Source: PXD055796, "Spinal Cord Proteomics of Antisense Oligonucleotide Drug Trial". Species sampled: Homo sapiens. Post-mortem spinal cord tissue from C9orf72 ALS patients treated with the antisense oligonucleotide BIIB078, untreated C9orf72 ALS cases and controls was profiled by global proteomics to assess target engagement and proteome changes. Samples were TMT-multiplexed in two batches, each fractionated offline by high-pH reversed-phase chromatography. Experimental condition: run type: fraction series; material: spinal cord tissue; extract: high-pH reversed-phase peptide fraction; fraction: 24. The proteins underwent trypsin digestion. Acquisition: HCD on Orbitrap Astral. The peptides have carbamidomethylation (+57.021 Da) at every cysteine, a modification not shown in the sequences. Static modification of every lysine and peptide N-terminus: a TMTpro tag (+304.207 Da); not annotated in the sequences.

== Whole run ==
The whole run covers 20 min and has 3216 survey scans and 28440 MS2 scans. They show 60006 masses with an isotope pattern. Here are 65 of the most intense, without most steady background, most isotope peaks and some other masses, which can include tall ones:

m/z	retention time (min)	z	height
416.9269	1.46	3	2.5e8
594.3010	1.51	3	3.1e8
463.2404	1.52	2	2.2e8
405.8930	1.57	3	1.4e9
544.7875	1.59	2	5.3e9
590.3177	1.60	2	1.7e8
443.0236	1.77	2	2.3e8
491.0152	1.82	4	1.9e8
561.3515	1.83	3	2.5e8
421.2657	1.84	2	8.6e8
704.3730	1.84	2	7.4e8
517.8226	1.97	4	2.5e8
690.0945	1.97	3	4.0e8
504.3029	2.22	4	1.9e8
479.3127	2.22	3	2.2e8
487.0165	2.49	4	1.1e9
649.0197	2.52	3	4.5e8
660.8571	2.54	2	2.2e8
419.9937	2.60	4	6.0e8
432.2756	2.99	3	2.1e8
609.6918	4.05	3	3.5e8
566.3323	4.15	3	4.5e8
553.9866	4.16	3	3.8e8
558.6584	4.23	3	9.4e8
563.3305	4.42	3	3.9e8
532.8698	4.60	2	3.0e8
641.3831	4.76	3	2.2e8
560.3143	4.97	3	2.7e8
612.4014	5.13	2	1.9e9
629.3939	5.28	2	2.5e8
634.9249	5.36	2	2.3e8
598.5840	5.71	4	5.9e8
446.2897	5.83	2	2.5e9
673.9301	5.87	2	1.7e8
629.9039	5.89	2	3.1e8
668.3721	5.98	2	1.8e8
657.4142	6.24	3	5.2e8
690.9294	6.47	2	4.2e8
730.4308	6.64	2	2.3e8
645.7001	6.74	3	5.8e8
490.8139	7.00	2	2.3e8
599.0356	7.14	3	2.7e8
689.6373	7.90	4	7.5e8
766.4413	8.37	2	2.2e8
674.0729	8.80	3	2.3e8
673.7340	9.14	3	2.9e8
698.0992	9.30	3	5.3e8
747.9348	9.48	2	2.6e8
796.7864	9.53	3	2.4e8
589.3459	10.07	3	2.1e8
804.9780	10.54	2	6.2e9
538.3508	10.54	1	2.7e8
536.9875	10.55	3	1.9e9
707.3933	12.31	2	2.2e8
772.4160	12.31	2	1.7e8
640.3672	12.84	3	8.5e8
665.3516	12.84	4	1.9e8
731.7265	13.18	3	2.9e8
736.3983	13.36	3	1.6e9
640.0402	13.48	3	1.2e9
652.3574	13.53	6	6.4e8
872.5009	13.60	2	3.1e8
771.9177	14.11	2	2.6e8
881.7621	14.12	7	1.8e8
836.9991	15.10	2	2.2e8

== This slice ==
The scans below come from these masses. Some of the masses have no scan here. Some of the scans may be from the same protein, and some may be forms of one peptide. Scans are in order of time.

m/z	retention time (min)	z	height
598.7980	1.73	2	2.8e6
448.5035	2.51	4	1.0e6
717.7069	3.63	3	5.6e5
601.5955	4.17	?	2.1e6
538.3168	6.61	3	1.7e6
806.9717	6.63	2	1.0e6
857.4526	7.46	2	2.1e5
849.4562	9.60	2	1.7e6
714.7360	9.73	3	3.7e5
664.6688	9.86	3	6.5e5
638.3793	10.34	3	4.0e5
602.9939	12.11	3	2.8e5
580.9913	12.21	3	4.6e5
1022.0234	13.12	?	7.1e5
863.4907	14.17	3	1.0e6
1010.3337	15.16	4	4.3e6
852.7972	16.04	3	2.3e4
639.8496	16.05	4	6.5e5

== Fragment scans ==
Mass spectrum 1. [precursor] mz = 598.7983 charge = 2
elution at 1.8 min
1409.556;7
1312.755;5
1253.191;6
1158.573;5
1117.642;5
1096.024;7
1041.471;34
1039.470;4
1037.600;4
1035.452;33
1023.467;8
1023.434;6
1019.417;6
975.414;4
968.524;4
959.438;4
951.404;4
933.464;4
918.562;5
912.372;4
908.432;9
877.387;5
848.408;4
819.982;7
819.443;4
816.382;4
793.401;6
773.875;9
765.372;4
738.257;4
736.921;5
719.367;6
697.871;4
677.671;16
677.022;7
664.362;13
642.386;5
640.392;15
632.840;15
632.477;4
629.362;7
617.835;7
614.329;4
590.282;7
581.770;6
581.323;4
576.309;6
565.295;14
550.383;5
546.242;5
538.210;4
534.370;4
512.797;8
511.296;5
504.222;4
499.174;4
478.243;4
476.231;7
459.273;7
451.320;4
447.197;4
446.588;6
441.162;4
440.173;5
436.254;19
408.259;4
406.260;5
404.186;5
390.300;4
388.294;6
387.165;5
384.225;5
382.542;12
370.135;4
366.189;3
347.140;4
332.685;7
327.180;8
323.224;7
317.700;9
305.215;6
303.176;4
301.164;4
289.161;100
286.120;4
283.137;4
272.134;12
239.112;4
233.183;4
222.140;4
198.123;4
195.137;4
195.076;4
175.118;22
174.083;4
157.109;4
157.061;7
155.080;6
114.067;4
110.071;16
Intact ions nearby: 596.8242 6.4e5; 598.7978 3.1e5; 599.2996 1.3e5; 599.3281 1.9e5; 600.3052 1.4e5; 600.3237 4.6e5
Peak labels: 175.118 y1, 289.161 y2, 404.186 y3, 436.254 b1, 565.295 b2, 664.362 b3, 793.401 b4, 908.432 b5, 157.109 y1-H2O, 272.134 y2-NH3, 387.165 y3-NH3, 408.259 a1, 590.282 p-NH3++, 305.215 intact tag
Ranked matches:
  MEVEDNR	secure, 98%

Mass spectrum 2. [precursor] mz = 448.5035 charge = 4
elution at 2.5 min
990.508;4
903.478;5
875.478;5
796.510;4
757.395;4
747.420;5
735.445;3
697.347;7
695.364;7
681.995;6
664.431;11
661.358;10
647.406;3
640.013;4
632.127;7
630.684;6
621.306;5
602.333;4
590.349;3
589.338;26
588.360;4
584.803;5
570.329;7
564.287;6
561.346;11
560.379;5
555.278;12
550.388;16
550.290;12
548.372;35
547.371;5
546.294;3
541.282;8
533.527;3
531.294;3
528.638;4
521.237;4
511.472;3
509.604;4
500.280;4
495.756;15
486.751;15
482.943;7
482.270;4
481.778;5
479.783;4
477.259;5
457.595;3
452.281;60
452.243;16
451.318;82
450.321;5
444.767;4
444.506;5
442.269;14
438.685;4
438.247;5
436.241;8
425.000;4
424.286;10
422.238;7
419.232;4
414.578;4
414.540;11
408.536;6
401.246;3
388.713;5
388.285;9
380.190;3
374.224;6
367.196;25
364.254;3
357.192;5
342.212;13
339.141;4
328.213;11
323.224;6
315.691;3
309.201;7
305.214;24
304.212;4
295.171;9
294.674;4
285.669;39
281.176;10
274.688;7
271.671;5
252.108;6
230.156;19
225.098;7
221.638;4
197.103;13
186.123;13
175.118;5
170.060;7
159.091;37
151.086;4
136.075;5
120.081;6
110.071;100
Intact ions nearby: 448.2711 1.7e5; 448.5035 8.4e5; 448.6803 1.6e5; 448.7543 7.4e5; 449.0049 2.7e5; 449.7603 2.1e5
Peak labels: 451.318 y1, 550.388 y2, 664.431 y3, 401.246 y4++, 444.767 y5++, 452.281 b1, 589.338 b2, 295.171 b2++, 903.478 b4, 452.243 b4++, 990.508 b5, 495.756 b5++, 564.287 b6++, 621.306 b7++, 414.540 b7+++, 647.406 y3-NH3, 500.280 y6-NH3++, 661.358 y8-H2O++, 486.751 b5-H2O++, 555.278 b6-H2O++, 424.286 a1, 561.346 a2, 747.420 a3, 875.478 a4, 197.103 internal SH-CO, 225.098 internal SH, 252.108 internal HN, 339.141 internal SHN, 110.071 immonium H, 120.081 immonium F, 159.091 immonium W, 305.214 intact tag
Ranked matches:
  FHWQSHNVK	secure, 99%

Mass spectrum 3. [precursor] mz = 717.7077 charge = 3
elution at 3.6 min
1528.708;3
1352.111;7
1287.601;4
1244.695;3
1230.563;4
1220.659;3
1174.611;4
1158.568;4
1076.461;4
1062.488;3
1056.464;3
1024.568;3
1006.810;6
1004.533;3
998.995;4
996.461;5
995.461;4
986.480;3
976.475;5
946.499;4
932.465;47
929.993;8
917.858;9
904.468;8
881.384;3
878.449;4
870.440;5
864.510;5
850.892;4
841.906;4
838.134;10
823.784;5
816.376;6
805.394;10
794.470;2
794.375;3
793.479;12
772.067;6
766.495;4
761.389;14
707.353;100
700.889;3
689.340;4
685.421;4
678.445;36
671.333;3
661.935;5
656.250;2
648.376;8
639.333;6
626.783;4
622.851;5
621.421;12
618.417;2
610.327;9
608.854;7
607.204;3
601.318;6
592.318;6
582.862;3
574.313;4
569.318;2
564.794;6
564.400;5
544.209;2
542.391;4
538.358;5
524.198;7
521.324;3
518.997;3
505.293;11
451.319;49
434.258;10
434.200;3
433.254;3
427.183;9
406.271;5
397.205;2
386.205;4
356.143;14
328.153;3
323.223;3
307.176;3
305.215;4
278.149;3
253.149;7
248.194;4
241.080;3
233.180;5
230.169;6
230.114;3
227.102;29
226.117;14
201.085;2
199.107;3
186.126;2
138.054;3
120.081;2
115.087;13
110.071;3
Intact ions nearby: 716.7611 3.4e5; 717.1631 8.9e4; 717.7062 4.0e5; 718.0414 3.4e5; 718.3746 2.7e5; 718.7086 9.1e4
Peak labels: 451.319 y1, 564.400 y2, 621.421 y3, 678.445 y4, 793.479 y5, 864.510 y6, 610.327 y9++, 434.258 b1, 505.293 b2, 592.318 b3, 707.353 b4, 932.465 b6, 1158.568 b8, 1287.601 b9, 601.318 y9-H2O++, 574.313 b3-H2O, 689.340 b4-H2O, 904.468 a6, 199.107 internal PE-CO, 201.085 internal EA, 226.117 internal PQ, 227.102 internal PE, 356.143 internal PEE, 427.183 internal PEEA, 305.215 intact tag
Ranked matches:
  EASDPQPEEADGGLK	secure, 99%

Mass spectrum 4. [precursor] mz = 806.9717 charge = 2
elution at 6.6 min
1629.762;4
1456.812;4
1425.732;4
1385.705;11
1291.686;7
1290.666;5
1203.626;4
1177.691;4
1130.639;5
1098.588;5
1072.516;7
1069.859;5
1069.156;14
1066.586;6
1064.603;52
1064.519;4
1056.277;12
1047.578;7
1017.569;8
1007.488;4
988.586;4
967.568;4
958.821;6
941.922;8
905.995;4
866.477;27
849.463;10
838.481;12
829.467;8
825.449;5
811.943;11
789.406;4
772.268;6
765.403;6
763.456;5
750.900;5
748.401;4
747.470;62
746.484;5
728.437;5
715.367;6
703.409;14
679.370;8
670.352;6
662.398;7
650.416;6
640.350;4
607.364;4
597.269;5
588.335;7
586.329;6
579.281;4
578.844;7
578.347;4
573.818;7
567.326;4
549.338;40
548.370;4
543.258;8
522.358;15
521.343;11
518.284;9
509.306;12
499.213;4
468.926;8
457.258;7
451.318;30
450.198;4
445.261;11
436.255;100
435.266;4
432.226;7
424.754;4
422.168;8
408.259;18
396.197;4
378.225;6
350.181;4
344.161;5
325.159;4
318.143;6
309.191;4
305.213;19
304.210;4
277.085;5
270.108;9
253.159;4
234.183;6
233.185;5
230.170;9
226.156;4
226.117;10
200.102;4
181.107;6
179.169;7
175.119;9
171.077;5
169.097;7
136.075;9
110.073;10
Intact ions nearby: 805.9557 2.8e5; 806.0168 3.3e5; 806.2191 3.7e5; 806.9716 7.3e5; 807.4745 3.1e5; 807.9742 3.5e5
Peak labels: 451.318 y1, 522.358 y2, 650.416 y3, 747.470 y4, 1064.603 y7, 1177.691 y8, 436.255 b1, 549.338 b2, 703.409 b4, 866.477 b5, 1047.578 y7-NH3, 408.259 a1, 521.343 a2, 838.481 a5, 200.102 internal QA, 226.117 internal PQ, 318.143 internal PGY, 543.258 internal PGYPQ, 136.075 immonium Y, 305.213 intact tag
Ranked matches:
  MIPGYPQAK	secure, 99%

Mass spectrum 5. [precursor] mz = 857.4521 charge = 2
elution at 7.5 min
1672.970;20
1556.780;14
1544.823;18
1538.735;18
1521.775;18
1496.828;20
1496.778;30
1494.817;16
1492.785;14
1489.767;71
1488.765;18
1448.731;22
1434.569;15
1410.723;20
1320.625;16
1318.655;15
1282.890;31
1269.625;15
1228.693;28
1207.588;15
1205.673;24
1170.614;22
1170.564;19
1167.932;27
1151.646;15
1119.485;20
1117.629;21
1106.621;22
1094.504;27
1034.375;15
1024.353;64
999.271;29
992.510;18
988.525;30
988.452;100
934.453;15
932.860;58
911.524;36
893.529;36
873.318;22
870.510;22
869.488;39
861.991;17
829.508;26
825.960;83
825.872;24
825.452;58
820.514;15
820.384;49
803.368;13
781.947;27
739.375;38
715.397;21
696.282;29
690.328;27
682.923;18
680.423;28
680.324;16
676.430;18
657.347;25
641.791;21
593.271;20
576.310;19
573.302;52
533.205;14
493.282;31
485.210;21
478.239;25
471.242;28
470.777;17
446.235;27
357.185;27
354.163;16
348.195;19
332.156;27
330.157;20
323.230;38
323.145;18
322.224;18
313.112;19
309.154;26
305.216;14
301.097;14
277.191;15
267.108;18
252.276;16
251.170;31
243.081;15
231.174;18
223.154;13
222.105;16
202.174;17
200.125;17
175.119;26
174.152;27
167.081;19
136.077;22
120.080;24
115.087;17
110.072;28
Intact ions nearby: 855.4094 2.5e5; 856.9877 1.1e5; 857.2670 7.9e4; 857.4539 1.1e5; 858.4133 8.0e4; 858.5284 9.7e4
Peak labels: 175.119 y1, 446.235 y4, 911.524 y9, 493.282 b2, 803.368 b4, 332.156 y3-NH3, 893.529 y9-H2O, 576.310 b3-CH4SO, 739.375 b4-CH4SO, 992.510 b7-CH4SO, 1521.775 b12-H2O, 825.452 p-CH4SO++, 136.077 immonium Y, 305.216 intact tag, 825.960 p-CH4SO++ M+1
Ranked matches:
  MGM[+15.9949]YPGVLVPSSR	favoured, 65%
  M[+15.9949]GMYPGVLVPSSR	outside chance, 25%

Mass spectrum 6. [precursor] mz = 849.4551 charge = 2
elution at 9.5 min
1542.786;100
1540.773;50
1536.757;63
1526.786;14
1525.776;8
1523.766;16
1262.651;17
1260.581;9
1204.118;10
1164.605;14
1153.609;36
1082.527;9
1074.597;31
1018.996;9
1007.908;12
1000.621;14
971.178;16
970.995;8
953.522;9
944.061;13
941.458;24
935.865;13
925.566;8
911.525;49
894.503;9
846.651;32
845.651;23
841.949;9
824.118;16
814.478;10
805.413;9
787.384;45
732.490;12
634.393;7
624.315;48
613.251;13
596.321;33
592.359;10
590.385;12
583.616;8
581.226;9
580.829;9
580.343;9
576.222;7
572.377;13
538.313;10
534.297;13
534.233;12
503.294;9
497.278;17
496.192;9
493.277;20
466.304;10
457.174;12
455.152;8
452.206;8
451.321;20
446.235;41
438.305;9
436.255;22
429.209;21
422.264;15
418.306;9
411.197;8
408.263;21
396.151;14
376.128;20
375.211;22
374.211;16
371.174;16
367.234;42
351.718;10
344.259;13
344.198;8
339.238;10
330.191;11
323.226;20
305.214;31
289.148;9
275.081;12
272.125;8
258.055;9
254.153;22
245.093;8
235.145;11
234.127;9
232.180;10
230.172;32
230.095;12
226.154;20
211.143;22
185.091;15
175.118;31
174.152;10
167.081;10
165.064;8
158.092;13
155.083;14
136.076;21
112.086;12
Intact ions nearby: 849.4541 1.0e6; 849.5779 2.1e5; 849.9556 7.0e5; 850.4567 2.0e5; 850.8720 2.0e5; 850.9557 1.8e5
Peak labels: 175.118 y1, 446.235 y4, 814.478 y8, 911.525 y9, 1074.597 y10, 1262.651 y12, 436.255 b1, 493.277 b2, 624.315 b3, 787.384 b4, 941.458 b6, 1153.609 b8, 1523.766 b12, 158.092 y1-NH3, 429.209 y4-NH3, 894.503 y9-NH3, 408.263 a1, 596.321 a3, 272.125 internal PSS, 367.234 internal PGVL, 466.304 internal PGVLV, 112.086 immonium R-NH3, 136.076 immonium Y, 305.214 intact tag
Ranked matches:
  MGMYPGVLVPSSR	secure, 99%

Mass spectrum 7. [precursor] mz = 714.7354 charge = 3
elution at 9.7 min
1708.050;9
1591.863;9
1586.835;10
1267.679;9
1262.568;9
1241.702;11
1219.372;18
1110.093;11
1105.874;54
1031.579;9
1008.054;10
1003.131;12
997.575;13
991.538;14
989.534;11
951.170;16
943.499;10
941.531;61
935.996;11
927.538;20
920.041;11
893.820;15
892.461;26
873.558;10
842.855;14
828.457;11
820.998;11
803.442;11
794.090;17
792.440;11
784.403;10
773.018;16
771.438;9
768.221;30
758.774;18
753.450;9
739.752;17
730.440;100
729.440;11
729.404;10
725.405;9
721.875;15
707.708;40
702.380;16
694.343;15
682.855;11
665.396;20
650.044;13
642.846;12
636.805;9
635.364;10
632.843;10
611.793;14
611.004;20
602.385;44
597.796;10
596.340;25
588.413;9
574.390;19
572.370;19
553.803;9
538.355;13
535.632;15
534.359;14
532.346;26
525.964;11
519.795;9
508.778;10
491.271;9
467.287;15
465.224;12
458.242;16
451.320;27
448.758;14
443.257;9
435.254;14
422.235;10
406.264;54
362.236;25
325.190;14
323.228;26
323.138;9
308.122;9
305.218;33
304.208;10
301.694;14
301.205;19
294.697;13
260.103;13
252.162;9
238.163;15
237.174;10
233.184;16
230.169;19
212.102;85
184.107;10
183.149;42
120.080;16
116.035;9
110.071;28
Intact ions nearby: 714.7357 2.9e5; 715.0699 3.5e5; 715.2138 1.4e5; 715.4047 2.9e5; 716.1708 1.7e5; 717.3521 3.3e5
Peak labels: 451.320 y1, 729.404 y3, 892.461 y4, 991.538 y5, 406.264 b1, 602.385 b3, 730.440 b4, 941.531 b6, 534.359 y2-CH4SO, 665.396 y3-CH4SO, 574.390 a3, 325.190 internal PVQ
Ranked matches:
  TPVQPNPIVYMM[+15.9949]K	uncertain, 50%
  TPVQPNPIVYM[+15.9949]MK	uncertain, 45%

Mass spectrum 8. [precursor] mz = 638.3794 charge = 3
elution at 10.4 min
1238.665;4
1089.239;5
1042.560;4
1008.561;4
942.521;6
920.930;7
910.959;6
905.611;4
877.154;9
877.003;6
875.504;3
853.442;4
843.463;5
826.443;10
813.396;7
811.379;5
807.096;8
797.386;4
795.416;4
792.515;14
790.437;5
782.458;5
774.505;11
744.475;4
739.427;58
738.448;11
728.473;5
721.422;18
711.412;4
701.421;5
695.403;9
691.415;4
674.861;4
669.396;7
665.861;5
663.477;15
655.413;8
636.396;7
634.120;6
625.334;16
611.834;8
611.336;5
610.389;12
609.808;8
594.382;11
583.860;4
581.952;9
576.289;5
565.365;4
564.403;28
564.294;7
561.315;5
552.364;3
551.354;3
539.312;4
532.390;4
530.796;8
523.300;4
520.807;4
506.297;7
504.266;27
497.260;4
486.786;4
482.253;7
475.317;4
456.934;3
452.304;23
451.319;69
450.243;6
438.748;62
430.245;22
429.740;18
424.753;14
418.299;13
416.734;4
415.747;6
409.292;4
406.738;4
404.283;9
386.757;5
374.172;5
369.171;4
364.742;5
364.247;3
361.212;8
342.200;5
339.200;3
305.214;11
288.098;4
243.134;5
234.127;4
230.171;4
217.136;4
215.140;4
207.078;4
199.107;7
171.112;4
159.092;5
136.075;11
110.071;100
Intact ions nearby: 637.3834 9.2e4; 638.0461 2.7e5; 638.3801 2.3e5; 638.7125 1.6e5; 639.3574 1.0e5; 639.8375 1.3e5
Peak labels: 451.319 y1, 564.403 y2, 663.477 y3, 792.515 y4, 905.611 y5, 418.299 b1, 475.317 b2, 739.427 b4, 438.748 b5++, 504.266 b6++, 625.334 b8++, 674.861 b9++, 774.505 y4-H2O, 721.422 b4-H2O, 429.740 b5-H2O++, 665.861 b9-H2O++, 610.389 a3, 215.140 internal LE-CO, 243.134 internal LE, 342.200 internal LEV, 374.172 internal MLE, 110.071 immonium H, 136.075 immonium Y, 305.214 intact tag, 430.245 b5-H2O++ M+1
Ranked matches:
  IGYTHMLEVLK via the M+1 peak	secure, 99%

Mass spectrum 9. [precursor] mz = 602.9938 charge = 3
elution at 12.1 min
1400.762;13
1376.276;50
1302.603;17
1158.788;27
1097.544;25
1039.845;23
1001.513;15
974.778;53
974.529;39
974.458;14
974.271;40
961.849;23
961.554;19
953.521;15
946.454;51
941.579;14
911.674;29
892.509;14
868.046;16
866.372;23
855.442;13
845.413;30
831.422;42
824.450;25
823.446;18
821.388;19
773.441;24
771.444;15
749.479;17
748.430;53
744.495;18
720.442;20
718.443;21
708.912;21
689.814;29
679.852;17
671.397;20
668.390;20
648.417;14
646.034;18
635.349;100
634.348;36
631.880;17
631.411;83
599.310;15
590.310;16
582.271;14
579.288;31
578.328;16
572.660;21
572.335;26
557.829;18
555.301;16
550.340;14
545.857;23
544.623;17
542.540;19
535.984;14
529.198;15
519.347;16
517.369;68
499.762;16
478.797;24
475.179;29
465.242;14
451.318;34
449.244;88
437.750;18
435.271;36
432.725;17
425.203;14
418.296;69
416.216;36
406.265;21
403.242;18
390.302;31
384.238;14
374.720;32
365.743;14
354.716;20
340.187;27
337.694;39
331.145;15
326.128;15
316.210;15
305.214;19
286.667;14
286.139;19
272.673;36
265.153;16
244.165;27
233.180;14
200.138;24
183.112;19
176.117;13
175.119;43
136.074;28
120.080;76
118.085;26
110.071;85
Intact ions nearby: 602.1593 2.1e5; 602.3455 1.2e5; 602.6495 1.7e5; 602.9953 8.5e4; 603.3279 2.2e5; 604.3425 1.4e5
Peak labels: 175.119 y1, 435.271 y3, 572.335 y4, 286.667 y4++, 671.397 y5, 831.422 y6, 416.216 y6++, 946.454 y7, 418.296 b1, 578.328 b2, 635.349 b3, 748.430 b4, 555.301 y4-NH3, 390.302 a1, 550.340 a2, 720.442 a4, 331.145 internal CGL, 110.071 immonium H, 120.080 immonium F, 305.214 intact tag
Ranked matches:
  LCGLIDCVHFLR	secure, 99%

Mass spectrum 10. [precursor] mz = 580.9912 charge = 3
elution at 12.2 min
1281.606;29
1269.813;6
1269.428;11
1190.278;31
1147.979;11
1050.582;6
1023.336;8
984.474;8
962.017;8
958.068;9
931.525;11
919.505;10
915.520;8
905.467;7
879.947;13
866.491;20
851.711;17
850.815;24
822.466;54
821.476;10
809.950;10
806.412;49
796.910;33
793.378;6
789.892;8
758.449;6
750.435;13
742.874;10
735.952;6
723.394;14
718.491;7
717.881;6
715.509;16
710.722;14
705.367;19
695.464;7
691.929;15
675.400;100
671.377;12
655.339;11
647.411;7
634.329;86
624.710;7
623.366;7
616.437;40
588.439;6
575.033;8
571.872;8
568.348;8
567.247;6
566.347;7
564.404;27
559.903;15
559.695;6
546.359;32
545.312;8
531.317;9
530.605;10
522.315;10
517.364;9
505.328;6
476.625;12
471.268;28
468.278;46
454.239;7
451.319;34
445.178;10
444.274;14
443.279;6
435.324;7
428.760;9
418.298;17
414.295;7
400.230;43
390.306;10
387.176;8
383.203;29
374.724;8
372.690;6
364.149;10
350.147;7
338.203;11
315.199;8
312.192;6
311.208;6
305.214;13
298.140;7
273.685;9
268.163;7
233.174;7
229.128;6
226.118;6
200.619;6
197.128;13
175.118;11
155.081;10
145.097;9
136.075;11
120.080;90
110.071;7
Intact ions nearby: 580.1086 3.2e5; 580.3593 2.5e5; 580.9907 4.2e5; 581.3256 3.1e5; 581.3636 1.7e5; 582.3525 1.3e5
Peak labels: 175.118 y1, 400.230 y4, 200.619 y4++, 471.268 y5, 634.329 y6, 705.367 y7, 806.412 y8, 919.505 y9, 418.298 b1, 546.359 b2, 675.400 b3, 822.466 b4, 229.128 y2-NH3, 383.203 y4-NH3, 454.239 y5-NH3, 390.306 a1, 647.411 a3, 226.118 internal APG, 120.080 immonium F, 136.075 immonium Y, 305.214 intact tag
Ranked matches:
  LQEFLTAYAPGAR	secure, 99%

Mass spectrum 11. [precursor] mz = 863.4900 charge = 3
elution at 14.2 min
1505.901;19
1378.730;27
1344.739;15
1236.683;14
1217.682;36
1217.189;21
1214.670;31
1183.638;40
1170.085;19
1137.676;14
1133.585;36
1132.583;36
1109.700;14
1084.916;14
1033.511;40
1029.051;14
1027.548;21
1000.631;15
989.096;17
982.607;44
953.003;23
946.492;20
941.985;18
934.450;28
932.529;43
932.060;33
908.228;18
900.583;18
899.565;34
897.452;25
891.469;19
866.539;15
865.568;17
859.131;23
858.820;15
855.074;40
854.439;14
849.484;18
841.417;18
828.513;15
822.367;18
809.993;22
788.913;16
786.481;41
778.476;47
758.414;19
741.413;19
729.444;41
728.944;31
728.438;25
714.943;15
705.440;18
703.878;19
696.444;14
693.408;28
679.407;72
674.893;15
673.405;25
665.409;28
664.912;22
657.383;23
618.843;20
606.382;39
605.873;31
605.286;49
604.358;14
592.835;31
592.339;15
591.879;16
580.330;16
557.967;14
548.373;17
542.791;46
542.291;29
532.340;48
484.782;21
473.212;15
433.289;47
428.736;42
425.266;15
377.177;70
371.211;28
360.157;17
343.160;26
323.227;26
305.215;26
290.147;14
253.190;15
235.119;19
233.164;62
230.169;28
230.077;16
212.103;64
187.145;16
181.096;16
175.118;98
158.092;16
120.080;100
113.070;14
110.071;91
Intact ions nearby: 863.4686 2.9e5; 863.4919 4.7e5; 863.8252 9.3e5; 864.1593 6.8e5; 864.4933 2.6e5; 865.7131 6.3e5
Peak labels: 175.118 y1, 290.147 y2, 377.177 y3, 605.286 y5, 934.450 y8, 1033.511 y9, 1132.583 y10, 1378.730 y12, 865.568 b2, 433.289 b2++, 532.340 b4++, 605.873 b5++, 679.407 b6++, 728.944 b7++, 778.476 b8++, 158.092 y1-NH3, 120.080 immonium F, 305.215 intact tag, 729.444 b7++ M+1, 1133.585 y10 M+1
Ranked matches:
  KQPTFFVVVLTDIDSDR	secure, 99%

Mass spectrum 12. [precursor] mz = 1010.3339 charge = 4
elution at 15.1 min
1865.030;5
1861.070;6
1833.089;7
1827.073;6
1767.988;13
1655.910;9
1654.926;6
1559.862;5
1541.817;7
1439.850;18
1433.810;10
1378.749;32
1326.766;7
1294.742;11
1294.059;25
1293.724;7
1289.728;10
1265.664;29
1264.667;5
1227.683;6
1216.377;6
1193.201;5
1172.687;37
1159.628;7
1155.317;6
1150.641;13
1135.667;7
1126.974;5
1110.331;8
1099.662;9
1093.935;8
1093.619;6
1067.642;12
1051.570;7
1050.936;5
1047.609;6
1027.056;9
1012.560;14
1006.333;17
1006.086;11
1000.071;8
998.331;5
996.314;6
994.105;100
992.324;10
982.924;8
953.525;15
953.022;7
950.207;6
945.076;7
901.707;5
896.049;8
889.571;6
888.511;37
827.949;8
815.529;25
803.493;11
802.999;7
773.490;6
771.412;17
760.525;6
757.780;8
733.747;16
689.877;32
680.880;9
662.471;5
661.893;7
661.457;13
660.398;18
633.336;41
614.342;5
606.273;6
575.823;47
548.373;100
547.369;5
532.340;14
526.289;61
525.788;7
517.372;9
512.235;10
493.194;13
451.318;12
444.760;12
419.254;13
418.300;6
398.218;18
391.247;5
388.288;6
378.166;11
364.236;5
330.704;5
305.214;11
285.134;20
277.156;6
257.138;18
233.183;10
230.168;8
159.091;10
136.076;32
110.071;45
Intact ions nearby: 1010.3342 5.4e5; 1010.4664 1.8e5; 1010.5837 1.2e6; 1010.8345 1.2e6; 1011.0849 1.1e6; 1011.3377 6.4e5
Peak labels: 451.318 y1, 548.373 y2, 661.457 y3, 760.525 y4, 889.571 y5, 1172.687 y8, 802.999 y9++, 896.049 y11++, 994.105 y13++, 1067.642 y14++, 757.780 y15+++, 1050.936 y22+++, 1126.974 y24+++, 419.254 b1, 532.340 b2, 660.398 b3, 773.490 b4, 888.511 b5, 1051.570 b6, 1150.641 b7, 1265.664 b8, 1378.749 b9, 1541.817 b10, 1654.926 b11, 1767.988 b12, 953.022 b13++, 1433.810 b19++, 1093.619 b23+++, 1159.628 b17-NH3++, 1006.086 p-NH3++++, 257.138 internal HF-CO, 277.156 internal LY, 285.134 internal HF, 364.236 internal LIH, 378.166 internal DYV, 398.218 internal IHF, 493.194 internal DYVD, 512.235 internal PGEEV, 815.529 internal PVSVK, 110.071 immonium H, 136.076 immonium Y, 305.214 intact tag, 1006.333 p-NH3++++ M+1
Ranked matches:
  NLQLDYVDLYLIHFPVSVKPGEEVIPK	secure, 99%

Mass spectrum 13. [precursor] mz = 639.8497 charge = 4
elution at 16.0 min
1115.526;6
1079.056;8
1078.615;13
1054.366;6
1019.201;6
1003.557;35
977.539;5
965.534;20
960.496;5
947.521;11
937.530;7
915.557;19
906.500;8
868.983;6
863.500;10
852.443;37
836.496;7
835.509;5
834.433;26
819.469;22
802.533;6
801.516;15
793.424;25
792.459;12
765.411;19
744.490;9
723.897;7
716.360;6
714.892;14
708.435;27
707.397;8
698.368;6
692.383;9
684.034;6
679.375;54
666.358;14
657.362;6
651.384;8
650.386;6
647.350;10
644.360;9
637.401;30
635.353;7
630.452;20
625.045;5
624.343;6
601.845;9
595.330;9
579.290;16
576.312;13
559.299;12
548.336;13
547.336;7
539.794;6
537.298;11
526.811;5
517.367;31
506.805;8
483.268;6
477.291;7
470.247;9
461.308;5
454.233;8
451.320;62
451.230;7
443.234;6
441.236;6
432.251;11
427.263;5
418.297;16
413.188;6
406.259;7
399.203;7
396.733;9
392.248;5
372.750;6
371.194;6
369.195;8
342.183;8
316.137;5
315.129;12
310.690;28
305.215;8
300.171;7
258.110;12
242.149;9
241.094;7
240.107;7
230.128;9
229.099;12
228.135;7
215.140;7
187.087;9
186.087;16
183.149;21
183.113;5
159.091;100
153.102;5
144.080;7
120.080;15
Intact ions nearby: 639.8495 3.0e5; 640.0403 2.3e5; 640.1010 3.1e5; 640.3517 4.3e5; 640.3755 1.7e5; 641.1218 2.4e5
Peak labels: 451.320 y1, 637.401 y2, 708.435 y3, 836.496 y4, 1078.615 y6, 406.259 b1, 537.298 b2, 650.386 b3, 765.411 b4, 852.443 b5, 965.534 b6, 310.690 y2-NH3++, 819.469 y4-NH3, 595.330 y7-NH3++, 834.433 b5-H2O, 947.521 b6-H2O, 937.530 a6, 635.353 p-H2O++++, 315.129 internal GQE, 371.194 internal QEL, 159.091 immonium W, 305.215 intact tag
Ranked matches:
  TMLDSLWAAGQELQAWK	secure, 99%
Likely interfering peptide: LVINGNPITIFQER [z=3] - 517.367 b2, 579.290 y4, 630.452 b3, 744.490 b4, 793.424 y6, 801.516 b5, 906.500 y7, 915.557 b6, 1003.557 y8

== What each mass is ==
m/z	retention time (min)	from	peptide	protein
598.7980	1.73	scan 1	MEVEDNR	AQP4
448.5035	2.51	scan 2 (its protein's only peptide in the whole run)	FHWQSHNVK	MYO1F (rests on one peptide)
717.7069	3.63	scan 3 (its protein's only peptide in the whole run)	EASDPQPEEADGGLK	CAPZA1 (rests on one peptide)
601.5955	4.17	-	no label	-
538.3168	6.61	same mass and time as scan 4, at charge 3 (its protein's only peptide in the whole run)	MIPGYPQAK	ANO10 (rests on one peptide)
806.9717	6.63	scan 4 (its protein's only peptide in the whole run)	MIPGYPQAK	ANO10 (rests on one peptide)
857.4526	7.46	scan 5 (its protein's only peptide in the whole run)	MGM[+15.9949]YPGVLVPSSR (site uncertain)	ARSA (rests on one peptide)
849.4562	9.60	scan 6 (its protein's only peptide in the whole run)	MGMYPGVLVPSSR	ARSA (rests on one peptide)
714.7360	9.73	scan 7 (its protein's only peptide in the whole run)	TPVQPNPIVYMM[+15.9949]K (site uncertain)	NDUFB10 (rests on one peptide)
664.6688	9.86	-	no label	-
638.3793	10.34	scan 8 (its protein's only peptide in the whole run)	IGYTHMLEVLK via the M+1 peak	NBEAL1 (rests on one peptide)
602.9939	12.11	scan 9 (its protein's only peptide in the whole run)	LCGLIDCVHFLR	LRRK2 (rests on one peptide)
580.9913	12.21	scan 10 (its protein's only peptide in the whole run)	LQEFLTAYAPGAR	MAST3 (rests on one peptide)
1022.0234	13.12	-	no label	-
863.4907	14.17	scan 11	KQPTFFVVVLTDIDSDR	SBF2
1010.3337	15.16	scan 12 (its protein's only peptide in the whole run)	NLQLDYVDLYLIHFPVSVKPGEEVIPK	AKR1C1 (or a close relative) (rests on one peptide)
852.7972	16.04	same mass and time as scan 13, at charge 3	TMLDSLWAAGQELQAWK	TKFC
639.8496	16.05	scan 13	TMLDSLWAAGQELQAWK	TKFC